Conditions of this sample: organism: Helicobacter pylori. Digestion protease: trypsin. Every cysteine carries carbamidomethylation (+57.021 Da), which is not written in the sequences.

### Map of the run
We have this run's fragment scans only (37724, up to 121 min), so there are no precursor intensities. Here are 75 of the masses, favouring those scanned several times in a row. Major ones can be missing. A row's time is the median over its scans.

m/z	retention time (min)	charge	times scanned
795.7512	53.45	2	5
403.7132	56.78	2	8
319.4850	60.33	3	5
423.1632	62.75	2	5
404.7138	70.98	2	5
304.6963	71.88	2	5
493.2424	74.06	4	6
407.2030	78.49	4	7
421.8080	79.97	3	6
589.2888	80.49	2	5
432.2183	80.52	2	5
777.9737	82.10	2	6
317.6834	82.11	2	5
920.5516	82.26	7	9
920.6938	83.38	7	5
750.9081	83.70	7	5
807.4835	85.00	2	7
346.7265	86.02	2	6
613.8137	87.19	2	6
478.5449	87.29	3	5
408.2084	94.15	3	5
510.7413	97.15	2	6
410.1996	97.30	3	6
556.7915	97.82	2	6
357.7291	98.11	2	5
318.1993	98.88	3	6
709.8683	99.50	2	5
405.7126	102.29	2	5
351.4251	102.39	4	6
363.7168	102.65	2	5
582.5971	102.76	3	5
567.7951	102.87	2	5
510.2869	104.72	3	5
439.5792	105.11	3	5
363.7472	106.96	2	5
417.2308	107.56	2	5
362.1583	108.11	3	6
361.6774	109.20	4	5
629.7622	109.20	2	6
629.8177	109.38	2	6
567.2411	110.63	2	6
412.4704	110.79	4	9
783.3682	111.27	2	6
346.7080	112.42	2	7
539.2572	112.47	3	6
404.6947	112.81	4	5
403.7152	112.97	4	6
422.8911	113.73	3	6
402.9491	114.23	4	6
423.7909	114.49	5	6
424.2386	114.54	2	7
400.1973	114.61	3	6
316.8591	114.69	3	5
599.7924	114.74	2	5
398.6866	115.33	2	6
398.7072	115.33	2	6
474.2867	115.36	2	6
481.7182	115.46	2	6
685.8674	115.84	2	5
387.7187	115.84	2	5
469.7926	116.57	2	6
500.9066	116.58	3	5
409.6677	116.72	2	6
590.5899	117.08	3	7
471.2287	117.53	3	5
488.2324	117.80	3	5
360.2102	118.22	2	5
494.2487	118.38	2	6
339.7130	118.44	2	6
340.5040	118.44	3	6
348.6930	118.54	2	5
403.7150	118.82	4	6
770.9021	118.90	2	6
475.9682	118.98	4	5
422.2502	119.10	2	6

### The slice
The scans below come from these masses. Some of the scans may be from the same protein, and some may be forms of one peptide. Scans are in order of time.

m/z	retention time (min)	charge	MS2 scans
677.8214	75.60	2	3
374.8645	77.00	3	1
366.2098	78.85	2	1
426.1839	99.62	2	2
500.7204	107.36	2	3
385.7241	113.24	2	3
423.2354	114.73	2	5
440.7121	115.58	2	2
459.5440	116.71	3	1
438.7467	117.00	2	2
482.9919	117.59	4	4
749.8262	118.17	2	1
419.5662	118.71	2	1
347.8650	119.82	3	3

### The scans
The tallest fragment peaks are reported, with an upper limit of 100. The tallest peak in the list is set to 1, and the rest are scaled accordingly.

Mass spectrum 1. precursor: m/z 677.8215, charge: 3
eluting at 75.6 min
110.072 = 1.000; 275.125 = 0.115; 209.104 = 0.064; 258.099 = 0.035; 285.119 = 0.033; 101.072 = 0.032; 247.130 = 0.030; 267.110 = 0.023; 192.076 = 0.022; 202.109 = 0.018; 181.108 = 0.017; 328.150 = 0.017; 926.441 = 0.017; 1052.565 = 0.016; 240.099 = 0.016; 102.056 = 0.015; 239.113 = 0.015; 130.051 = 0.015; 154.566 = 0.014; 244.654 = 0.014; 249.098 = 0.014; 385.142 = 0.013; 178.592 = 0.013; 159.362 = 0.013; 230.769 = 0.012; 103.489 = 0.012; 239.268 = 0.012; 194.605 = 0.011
Candidate: unidentified

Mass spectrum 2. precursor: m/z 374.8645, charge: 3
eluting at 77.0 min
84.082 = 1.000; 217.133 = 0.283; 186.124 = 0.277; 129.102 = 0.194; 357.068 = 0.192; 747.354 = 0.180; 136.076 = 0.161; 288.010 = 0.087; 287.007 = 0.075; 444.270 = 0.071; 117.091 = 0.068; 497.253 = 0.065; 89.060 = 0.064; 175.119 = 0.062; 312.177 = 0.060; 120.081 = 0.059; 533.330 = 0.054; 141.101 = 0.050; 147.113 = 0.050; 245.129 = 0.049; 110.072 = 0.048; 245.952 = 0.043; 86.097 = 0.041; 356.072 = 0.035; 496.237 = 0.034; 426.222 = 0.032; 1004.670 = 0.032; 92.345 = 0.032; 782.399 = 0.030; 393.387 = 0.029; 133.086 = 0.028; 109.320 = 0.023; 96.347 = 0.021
Candidate: unknown

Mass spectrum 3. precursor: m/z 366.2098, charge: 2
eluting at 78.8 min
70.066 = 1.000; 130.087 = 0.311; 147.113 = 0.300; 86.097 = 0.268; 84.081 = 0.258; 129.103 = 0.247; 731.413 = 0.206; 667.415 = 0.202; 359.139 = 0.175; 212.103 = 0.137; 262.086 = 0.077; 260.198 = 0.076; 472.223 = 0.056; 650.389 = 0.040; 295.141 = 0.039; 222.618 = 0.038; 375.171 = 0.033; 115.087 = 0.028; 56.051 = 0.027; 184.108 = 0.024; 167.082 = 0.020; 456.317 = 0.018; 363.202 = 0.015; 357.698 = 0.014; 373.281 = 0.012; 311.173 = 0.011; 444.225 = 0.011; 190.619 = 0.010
Candidate: SVGMPLK
Est. probability: 0.80
Identified fragments: 70.066 imm P, 130.087 y1-NH3, 147.113 y1, 86.097 imm L/I, 84.081 imm K-NH3, 129.103 y1-H2O, 731.413 prec, 260.198 y2, 472.223 b5, 375.171 b4, 357.698 prec-NH3++, 444.225 a5

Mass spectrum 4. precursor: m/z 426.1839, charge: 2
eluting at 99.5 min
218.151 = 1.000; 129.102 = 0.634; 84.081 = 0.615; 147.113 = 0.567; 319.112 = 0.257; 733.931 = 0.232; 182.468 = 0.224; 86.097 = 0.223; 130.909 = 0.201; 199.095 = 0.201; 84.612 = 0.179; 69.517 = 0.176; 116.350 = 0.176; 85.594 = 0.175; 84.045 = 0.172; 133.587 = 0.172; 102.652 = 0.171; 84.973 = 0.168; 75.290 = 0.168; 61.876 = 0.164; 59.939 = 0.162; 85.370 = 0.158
Candidate: unidentified

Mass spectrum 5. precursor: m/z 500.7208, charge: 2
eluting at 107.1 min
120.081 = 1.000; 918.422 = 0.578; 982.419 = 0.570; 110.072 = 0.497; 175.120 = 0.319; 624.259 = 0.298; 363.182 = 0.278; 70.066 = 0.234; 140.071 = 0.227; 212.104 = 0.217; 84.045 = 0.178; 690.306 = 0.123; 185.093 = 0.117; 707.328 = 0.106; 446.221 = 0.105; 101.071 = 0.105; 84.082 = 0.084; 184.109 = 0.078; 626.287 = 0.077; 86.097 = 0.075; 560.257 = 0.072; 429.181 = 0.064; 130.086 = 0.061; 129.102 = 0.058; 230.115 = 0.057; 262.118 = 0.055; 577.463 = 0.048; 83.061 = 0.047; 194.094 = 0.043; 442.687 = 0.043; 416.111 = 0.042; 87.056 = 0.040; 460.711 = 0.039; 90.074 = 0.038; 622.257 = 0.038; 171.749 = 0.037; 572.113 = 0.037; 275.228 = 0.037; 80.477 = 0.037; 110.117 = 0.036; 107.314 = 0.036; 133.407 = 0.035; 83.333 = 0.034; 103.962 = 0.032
Candidate: QTFNM(ox)GMR
Est. probability: 0.95
Identified fragments: 120.081 imm F, 175.120 y1, 624.259 y5, 363.182 y3, 212.104 b2-H2O, 84.045 imm Q-NH3, 707.328 y6-CH4SO, 446.221 y4-CH4SO, 101.071 a1, 560.257 y5-CH4SO, 230.115 b2, 87.056 imm N

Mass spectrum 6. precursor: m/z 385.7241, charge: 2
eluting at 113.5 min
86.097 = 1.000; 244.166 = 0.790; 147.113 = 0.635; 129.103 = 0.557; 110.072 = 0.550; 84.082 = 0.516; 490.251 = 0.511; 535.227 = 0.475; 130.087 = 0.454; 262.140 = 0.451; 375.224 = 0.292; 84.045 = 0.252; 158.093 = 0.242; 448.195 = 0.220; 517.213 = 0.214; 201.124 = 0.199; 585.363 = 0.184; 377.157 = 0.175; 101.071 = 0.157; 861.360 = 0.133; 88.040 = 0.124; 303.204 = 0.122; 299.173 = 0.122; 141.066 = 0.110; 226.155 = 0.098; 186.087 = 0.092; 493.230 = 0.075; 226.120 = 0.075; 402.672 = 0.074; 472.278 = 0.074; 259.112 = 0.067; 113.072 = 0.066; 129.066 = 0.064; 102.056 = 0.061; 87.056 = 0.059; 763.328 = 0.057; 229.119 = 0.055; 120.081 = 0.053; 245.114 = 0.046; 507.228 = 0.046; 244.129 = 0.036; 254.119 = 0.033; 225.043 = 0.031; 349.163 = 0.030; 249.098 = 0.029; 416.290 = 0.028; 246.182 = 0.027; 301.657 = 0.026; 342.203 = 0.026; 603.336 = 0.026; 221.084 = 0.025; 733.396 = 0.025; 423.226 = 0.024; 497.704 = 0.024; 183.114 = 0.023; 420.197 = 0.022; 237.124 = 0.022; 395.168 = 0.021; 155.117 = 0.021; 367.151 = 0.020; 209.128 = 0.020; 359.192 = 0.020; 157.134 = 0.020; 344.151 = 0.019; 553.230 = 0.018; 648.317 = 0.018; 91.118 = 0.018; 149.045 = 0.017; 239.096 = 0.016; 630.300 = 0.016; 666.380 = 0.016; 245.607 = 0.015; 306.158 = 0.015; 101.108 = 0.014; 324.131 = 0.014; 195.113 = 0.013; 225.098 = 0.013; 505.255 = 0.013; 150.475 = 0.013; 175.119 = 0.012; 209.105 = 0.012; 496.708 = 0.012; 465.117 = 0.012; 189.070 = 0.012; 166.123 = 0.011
Candidate: NALIDPK
Est. probability: 0.90
Identified fragments: 86.097 imm L/I, 244.166 y2, 147.113 y1, 129.103 y1-H2O, 84.082 imm K-NH3, 130.087 y1-NH3, 158.093 a2, 585.363 y5, 88.040 imm D, 299.173 b3, 226.155 y2-H2O, 186.087 b2, 472.278 y4, 87.056 a1, 342.203 internal LID, 359.192 y3, 101.108 imm K

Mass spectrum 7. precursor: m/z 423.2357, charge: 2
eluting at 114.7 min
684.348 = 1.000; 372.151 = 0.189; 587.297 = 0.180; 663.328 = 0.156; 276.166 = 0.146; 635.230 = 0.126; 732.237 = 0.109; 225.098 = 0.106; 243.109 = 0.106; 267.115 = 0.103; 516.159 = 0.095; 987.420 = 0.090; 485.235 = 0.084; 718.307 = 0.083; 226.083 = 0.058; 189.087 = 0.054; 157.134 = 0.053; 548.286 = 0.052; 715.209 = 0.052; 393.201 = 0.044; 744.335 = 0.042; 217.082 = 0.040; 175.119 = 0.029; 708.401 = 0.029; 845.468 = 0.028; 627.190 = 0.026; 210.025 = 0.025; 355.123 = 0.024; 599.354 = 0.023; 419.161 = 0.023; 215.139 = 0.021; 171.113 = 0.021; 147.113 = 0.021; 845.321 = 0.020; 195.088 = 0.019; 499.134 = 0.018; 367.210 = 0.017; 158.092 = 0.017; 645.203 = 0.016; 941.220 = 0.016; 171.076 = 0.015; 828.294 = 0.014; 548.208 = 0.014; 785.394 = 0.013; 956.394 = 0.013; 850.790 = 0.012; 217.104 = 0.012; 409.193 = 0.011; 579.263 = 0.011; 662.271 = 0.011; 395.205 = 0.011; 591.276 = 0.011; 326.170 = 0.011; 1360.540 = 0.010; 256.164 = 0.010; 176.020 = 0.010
Candidate: not identified

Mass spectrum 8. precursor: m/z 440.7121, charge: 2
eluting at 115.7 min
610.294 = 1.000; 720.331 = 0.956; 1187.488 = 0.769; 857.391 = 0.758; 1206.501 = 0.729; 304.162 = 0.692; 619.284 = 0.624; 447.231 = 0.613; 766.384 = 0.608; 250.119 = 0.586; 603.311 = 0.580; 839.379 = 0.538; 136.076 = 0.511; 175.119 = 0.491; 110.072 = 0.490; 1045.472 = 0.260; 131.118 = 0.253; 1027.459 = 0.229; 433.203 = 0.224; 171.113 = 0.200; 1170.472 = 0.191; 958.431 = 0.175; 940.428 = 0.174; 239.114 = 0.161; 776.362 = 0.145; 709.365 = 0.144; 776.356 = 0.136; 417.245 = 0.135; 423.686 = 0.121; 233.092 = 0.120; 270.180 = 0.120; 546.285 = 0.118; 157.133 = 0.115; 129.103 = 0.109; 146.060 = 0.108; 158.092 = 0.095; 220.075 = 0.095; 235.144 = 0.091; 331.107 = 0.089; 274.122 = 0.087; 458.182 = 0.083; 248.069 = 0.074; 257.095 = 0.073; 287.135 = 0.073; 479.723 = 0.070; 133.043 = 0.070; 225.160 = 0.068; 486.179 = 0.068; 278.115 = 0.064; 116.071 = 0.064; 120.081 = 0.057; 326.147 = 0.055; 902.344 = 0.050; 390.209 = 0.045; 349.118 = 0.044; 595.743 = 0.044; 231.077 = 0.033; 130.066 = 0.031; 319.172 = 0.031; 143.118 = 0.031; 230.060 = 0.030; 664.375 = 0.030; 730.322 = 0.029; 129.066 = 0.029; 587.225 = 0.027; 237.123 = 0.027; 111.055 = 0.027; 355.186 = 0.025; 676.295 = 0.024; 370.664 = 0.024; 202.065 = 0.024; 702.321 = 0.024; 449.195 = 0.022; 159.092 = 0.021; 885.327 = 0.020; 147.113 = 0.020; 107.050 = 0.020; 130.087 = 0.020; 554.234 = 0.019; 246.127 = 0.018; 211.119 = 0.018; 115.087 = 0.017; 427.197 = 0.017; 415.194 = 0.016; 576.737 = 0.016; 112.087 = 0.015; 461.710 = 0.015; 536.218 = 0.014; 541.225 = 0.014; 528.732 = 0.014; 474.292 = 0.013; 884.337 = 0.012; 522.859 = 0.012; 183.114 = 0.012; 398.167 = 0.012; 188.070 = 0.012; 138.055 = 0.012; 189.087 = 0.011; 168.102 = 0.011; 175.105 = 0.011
Candidate: NYGELER
Est. probability: 0.99
Identified fragments: 304.162 y2, 766.384 y6, 250.119 a2, 603.311 y5, 136.076 imm Y, 175.119 y1, 417.245 y3, 546.285 y4, 158.092 y1-NH3, 287.135 y2-NH3, 278.115 b2, 112.087 imm R-NH3

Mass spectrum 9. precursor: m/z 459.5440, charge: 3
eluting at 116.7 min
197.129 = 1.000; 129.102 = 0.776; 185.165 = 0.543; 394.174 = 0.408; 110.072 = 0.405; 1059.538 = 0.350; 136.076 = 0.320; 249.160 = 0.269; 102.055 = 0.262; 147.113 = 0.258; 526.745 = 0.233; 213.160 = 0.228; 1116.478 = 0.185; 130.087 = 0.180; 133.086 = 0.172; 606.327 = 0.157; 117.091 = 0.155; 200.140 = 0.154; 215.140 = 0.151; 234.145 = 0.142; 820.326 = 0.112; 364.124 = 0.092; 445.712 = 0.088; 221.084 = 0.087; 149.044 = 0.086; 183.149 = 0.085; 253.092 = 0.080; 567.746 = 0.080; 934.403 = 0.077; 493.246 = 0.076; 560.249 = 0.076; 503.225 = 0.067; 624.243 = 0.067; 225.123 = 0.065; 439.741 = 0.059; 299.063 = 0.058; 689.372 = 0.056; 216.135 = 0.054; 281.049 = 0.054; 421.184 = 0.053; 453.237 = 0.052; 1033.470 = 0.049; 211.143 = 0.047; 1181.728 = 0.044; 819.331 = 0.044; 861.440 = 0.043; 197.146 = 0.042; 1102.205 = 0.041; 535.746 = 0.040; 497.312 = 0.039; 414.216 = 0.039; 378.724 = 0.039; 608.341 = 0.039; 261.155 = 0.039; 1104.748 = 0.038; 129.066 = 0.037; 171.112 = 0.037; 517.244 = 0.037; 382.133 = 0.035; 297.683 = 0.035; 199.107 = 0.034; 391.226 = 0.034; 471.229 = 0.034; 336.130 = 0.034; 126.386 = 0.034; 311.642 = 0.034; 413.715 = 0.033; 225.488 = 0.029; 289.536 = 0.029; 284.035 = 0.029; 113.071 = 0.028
Candidate: ELEDHM(ox)IVCSK
Est. probability: 0.99
Identified fragments: 129.102 y1-H2O, 394.174 y3, 110.072 imm H, 102.055 a1, 147.113 y1, 1116.478 y9-H2O, 130.087 y1-NH3, 606.327 y5, 215.140 a2, 234.145 y2, 364.124 internal EDH-H2O, 445.712 y7++, 567.746 y9++, 493.246 y4, 503.225 y8++, 225.123 b2-H2O, 216.135 y2-H2O, 535.746 y9-CH4SO++, 382.133 internal EDH, 471.229 y8-CH4SO++, 413.715 y7-CH4SO++

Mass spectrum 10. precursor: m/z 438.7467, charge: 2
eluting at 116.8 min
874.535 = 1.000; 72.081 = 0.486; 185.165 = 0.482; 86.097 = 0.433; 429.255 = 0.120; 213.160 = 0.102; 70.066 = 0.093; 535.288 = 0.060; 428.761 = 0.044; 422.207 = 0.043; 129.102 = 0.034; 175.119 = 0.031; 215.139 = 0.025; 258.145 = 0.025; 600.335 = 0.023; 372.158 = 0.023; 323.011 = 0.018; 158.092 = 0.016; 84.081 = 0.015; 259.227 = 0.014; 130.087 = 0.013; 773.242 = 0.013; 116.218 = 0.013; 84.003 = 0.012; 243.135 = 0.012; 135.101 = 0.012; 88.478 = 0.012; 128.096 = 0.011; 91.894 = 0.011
Candidate: VLEIM(ox)QK
Est. probability: 0.95
Identified fragments: 72.081 imm V, 185.165 a2, 86.097 imm L/I, 213.160 b2, 535.288 y4, 422.207 y3, 129.102 y1-H2O, 215.139 internal LE-CO, 258.145 y2-NH3, 600.335 y5-CH4SO, 84.081 imm K-NH3, 130.087 y1-NH3, 243.135 internal LE

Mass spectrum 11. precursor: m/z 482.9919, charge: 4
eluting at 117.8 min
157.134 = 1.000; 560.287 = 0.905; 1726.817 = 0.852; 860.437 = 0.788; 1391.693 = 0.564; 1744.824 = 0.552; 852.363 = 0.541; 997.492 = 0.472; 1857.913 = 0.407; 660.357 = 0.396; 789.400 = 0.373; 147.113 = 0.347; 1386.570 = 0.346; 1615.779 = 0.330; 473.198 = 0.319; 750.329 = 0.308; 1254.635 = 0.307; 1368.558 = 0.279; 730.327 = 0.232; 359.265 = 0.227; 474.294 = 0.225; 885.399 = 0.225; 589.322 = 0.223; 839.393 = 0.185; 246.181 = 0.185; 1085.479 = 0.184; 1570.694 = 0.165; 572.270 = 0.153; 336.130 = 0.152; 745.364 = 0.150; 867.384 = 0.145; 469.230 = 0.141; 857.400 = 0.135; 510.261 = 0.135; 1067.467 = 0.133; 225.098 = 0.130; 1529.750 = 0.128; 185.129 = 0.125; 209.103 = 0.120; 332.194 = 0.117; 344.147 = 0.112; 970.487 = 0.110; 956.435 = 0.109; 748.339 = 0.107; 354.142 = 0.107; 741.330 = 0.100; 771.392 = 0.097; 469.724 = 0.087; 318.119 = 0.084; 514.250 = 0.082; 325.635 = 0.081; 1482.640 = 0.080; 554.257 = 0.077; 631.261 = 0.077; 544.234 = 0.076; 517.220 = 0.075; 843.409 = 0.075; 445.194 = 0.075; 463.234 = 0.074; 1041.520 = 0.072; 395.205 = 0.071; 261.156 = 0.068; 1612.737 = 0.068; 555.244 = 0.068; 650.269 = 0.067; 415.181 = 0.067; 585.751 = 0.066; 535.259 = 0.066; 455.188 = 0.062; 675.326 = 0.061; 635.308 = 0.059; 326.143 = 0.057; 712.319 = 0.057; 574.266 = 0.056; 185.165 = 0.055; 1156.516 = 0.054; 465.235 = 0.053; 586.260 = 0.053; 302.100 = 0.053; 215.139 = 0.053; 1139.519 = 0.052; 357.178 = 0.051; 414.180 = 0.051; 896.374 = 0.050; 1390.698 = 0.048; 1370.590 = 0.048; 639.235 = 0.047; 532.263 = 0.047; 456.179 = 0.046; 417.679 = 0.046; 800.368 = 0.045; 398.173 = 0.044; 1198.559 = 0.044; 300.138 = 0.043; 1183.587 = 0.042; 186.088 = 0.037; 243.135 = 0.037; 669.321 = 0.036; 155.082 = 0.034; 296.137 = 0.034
Candidate: ALESHHASVHAEAN(deam)DLVK
Est. probability: 0.99
Identified fragments: 157.134 a2, 1726.817 y16-H2O, 860.437 y8, 1391.693 y13, 1744.824 y16, 997.492 y9, 1857.913 y17, 660.357 y6, 789.400 y7, 147.113 y1, 1615.779 y15, 1254.635 y12, 359.265 y3, 474.294 y4, 589.322 y5, 246.181 y2, 1570.694 b15, 336.130 internal ESH-H2O, 510.261 y14+++, 225.098 internal SH, 185.129 b2, 209.103 internal HA, 344.147 internal N(deam)DL, 354.142 internal ESH, 771.392 y7-H2O, 843.409 y8-NH3, 395.205 y7++, 415.181 internal AN(deam)DL, 535.259 b10++, 675.326 b6, 635.308 b12++, 465.235 y17++++, 302.100 internal AN(deam)D, 215.139 internal LE-CO, 357.178 b10+++, 1183.587 y11, 243.135 internal LE, 296.137 internal HAS

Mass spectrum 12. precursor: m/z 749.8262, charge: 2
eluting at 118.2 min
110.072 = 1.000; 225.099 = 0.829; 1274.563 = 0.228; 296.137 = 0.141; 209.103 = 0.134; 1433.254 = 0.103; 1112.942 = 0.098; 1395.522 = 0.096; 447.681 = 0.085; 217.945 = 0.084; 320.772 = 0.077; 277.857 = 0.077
Candidate: SHAGFEYTSDQEK
Est. probability: 0.60
Identified fragments: 110.072 imm H, 225.099 b2, 1274.563 y11, 296.137 b3, 209.103 internal HA

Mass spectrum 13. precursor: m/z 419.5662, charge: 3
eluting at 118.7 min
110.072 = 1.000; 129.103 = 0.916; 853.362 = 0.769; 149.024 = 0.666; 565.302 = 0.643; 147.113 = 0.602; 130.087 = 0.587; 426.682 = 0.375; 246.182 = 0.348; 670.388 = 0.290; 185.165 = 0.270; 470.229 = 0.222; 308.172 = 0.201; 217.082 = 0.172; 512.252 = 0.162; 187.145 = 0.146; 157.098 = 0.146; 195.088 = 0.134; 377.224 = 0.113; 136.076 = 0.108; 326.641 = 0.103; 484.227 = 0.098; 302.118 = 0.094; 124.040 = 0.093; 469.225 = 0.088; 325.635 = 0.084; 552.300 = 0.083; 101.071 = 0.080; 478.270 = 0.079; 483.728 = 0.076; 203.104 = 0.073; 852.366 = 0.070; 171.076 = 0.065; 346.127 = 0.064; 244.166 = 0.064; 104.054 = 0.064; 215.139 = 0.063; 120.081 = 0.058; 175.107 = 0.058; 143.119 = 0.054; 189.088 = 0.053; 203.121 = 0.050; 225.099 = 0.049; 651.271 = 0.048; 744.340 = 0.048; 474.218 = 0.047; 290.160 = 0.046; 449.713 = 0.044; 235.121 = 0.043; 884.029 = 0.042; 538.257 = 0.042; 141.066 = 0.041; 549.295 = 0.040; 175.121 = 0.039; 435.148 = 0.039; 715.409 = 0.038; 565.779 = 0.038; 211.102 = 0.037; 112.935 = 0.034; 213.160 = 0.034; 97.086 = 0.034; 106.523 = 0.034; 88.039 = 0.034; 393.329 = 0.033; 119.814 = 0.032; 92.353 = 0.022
Candidate: KTDELSSHLVK
Est. probability: 0.95
Identified fragments: 110.072 imm H, 129.103 y1-H2O, 147.113 y1, 130.087 y1-NH3, 246.182 y2, 670.388 y6, 346.127 internal TDE, 744.340 b7-NH3, 474.218 b4, 449.713 b8++, 88.039 imm D

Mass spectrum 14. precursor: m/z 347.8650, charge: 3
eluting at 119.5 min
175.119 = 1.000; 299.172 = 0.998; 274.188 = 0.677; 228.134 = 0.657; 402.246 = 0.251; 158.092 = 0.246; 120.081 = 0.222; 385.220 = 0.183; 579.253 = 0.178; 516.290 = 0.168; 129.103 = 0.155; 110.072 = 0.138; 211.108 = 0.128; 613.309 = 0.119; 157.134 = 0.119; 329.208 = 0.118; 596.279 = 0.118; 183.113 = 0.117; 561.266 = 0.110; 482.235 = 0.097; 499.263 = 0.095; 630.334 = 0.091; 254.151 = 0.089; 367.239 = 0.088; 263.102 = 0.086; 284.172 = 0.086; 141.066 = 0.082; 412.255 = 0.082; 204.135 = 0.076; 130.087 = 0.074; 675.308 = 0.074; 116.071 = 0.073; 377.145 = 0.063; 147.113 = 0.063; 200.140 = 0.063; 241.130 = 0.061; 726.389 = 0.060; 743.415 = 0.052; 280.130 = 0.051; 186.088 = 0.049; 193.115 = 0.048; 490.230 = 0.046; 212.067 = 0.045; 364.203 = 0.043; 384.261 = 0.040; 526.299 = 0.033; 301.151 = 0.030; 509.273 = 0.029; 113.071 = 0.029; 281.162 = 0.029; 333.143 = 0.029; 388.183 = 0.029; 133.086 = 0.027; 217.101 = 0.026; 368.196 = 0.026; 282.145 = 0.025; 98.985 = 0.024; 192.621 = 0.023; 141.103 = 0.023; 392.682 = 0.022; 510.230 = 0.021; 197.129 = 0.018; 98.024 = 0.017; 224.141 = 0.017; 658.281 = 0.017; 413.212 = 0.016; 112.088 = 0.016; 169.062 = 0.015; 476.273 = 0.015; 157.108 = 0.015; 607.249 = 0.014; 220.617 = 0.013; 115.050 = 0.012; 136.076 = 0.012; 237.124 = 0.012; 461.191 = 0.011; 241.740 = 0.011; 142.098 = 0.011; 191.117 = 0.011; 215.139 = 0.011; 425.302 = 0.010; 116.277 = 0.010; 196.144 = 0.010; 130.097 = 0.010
Candidate: INALNNQVR
Est. probability: 0.99
Identified fragments: 175.119 y1, 299.172 b3, 274.188 y2, 228.134 b2, 402.246 y3, 158.092 y1-NH3, 385.220 y3-NH3, 516.290 y4, 211.108 b2-NH3, 613.309 y5-NH3, 499.263 y4-NH3, 630.334 y5, 412.255 b4, 200.140 a2, 726.389 y6-NH3, 743.415 y6, 186.088 internal NA, 193.115 y3-NH3++, 384.261 a4, 526.299 b5, 509.273 b5-NH3, 281.162 b3-H2O, 282.145 b3-NH3, 413.212 internal NALN, 112.088 imm R-NH3, 157.108 y1-H2O

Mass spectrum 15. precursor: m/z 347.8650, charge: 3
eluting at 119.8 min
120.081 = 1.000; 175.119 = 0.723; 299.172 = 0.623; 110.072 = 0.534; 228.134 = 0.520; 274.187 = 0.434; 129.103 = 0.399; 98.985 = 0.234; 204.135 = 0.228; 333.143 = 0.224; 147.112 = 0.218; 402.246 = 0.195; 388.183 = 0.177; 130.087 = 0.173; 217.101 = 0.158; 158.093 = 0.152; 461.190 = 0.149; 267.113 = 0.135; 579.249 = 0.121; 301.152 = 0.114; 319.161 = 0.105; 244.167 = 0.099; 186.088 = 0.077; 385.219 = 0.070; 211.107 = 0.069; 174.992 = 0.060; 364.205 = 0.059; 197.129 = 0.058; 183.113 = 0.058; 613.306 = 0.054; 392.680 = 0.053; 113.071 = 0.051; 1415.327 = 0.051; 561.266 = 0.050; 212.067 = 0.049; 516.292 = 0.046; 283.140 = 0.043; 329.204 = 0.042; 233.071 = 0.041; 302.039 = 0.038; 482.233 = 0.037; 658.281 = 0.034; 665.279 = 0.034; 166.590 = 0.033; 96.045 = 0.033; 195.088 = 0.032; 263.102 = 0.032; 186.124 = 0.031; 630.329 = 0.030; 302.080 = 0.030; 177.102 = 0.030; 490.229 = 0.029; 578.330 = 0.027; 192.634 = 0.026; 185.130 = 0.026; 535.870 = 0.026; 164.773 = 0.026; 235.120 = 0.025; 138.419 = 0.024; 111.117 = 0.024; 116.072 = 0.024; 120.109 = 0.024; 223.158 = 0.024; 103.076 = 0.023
The same precursor as scan 14 and at about the same time. The peaks in common include scan 14's b2, b3, y1, y2, y3, y4 and y5.
Candidate: INALNNQVR
Est. probability: 0.99
Identified fragments: 175.119 y1, 299.172 b3, 228.134 b2, 274.187 y2, 402.246 y3, 158.093 y1-NH3, 385.219 y3-NH3, 211.107 b2-NH3, 613.306 y5-NH3, 516.292 y4, 630.329 y5

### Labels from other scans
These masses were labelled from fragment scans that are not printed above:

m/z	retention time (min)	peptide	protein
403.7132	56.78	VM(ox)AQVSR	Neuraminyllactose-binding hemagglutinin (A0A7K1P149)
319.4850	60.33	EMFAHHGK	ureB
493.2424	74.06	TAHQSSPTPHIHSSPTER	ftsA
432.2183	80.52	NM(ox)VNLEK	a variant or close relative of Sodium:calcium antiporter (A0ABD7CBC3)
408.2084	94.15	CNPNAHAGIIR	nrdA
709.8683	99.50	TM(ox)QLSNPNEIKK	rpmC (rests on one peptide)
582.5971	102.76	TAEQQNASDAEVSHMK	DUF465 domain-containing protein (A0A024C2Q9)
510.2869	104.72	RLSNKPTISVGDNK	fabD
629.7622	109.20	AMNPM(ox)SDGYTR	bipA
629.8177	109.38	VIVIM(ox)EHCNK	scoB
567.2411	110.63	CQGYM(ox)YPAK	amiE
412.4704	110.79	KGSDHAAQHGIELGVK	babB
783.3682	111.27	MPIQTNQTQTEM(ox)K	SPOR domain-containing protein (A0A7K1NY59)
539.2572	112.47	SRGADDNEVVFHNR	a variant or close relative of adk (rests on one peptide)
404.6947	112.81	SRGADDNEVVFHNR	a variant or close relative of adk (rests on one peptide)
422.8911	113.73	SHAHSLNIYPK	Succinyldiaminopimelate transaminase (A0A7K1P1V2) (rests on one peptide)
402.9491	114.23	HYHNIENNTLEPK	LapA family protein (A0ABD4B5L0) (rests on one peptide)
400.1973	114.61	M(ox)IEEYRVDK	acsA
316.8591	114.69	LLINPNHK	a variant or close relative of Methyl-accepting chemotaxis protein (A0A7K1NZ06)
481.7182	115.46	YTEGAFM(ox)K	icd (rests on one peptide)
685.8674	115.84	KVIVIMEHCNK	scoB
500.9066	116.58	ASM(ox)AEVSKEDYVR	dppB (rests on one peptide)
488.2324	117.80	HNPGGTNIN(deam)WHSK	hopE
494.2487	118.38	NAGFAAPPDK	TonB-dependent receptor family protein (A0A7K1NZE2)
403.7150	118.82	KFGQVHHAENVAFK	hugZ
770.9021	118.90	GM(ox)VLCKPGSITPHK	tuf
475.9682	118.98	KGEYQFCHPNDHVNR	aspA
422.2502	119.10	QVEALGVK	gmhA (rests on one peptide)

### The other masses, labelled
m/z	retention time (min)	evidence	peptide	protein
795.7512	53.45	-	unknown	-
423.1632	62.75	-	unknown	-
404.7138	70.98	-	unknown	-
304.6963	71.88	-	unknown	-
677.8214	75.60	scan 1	unknown	-
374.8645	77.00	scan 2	unknown	-
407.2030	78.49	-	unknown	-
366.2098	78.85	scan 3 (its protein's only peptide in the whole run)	SVGMPLK (uncertain)	ureF, if the peptide is right (rests on one peptide)
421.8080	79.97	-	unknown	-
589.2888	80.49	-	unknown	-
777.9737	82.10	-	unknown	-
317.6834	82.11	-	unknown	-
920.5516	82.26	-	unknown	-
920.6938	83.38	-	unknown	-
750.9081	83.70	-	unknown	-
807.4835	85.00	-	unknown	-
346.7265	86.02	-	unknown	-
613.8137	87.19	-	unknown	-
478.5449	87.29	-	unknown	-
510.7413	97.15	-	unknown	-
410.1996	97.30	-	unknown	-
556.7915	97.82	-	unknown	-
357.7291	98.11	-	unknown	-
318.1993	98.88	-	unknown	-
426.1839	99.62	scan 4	unknown	-
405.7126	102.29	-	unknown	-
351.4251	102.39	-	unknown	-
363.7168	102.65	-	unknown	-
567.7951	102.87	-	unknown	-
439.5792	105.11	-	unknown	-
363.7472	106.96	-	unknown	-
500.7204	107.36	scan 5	QTFNM(ox)GMR	TonB-dependent receptor family protein (A0A7K1P0Z6)
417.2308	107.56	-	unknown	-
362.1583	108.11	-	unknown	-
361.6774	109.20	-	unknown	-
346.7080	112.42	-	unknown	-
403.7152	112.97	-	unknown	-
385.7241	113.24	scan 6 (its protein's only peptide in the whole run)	NALIDPK	dcd (rests on one peptide)
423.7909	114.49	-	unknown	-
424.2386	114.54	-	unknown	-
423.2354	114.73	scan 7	unknown	-
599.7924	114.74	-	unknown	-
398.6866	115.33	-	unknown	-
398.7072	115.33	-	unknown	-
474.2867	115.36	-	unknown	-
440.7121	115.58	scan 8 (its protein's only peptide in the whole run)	NYGELER	Sodium:calcium antiporter (A0AB36S3F7) (rests on one peptide)
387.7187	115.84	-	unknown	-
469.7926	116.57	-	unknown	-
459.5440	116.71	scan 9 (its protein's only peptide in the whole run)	ELEDHM(ox)IVCSK	Prokaryotic metallothionein family protein (A0A7K1NYS0) (rests on one peptide)
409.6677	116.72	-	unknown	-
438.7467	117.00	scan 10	VLEIM(ox)QK	dppF
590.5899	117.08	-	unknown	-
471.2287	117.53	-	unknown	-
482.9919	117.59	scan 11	ALESHHASVHAEAN(deam)DLVK	Hemolysin (A0A1Q2RUL0)
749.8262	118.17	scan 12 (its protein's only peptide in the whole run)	SHAGFEYTSDQEK (uncertain)	mfd, if the peptide is right (rests on one peptide)
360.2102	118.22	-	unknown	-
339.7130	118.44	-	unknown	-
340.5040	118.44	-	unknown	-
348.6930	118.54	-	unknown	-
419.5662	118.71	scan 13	KTDELSSHLVK	Flagellar assembly protein FliH (A0AB36KE81)
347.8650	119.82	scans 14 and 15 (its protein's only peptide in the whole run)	INALNNQVR	alpA (rests on one peptide)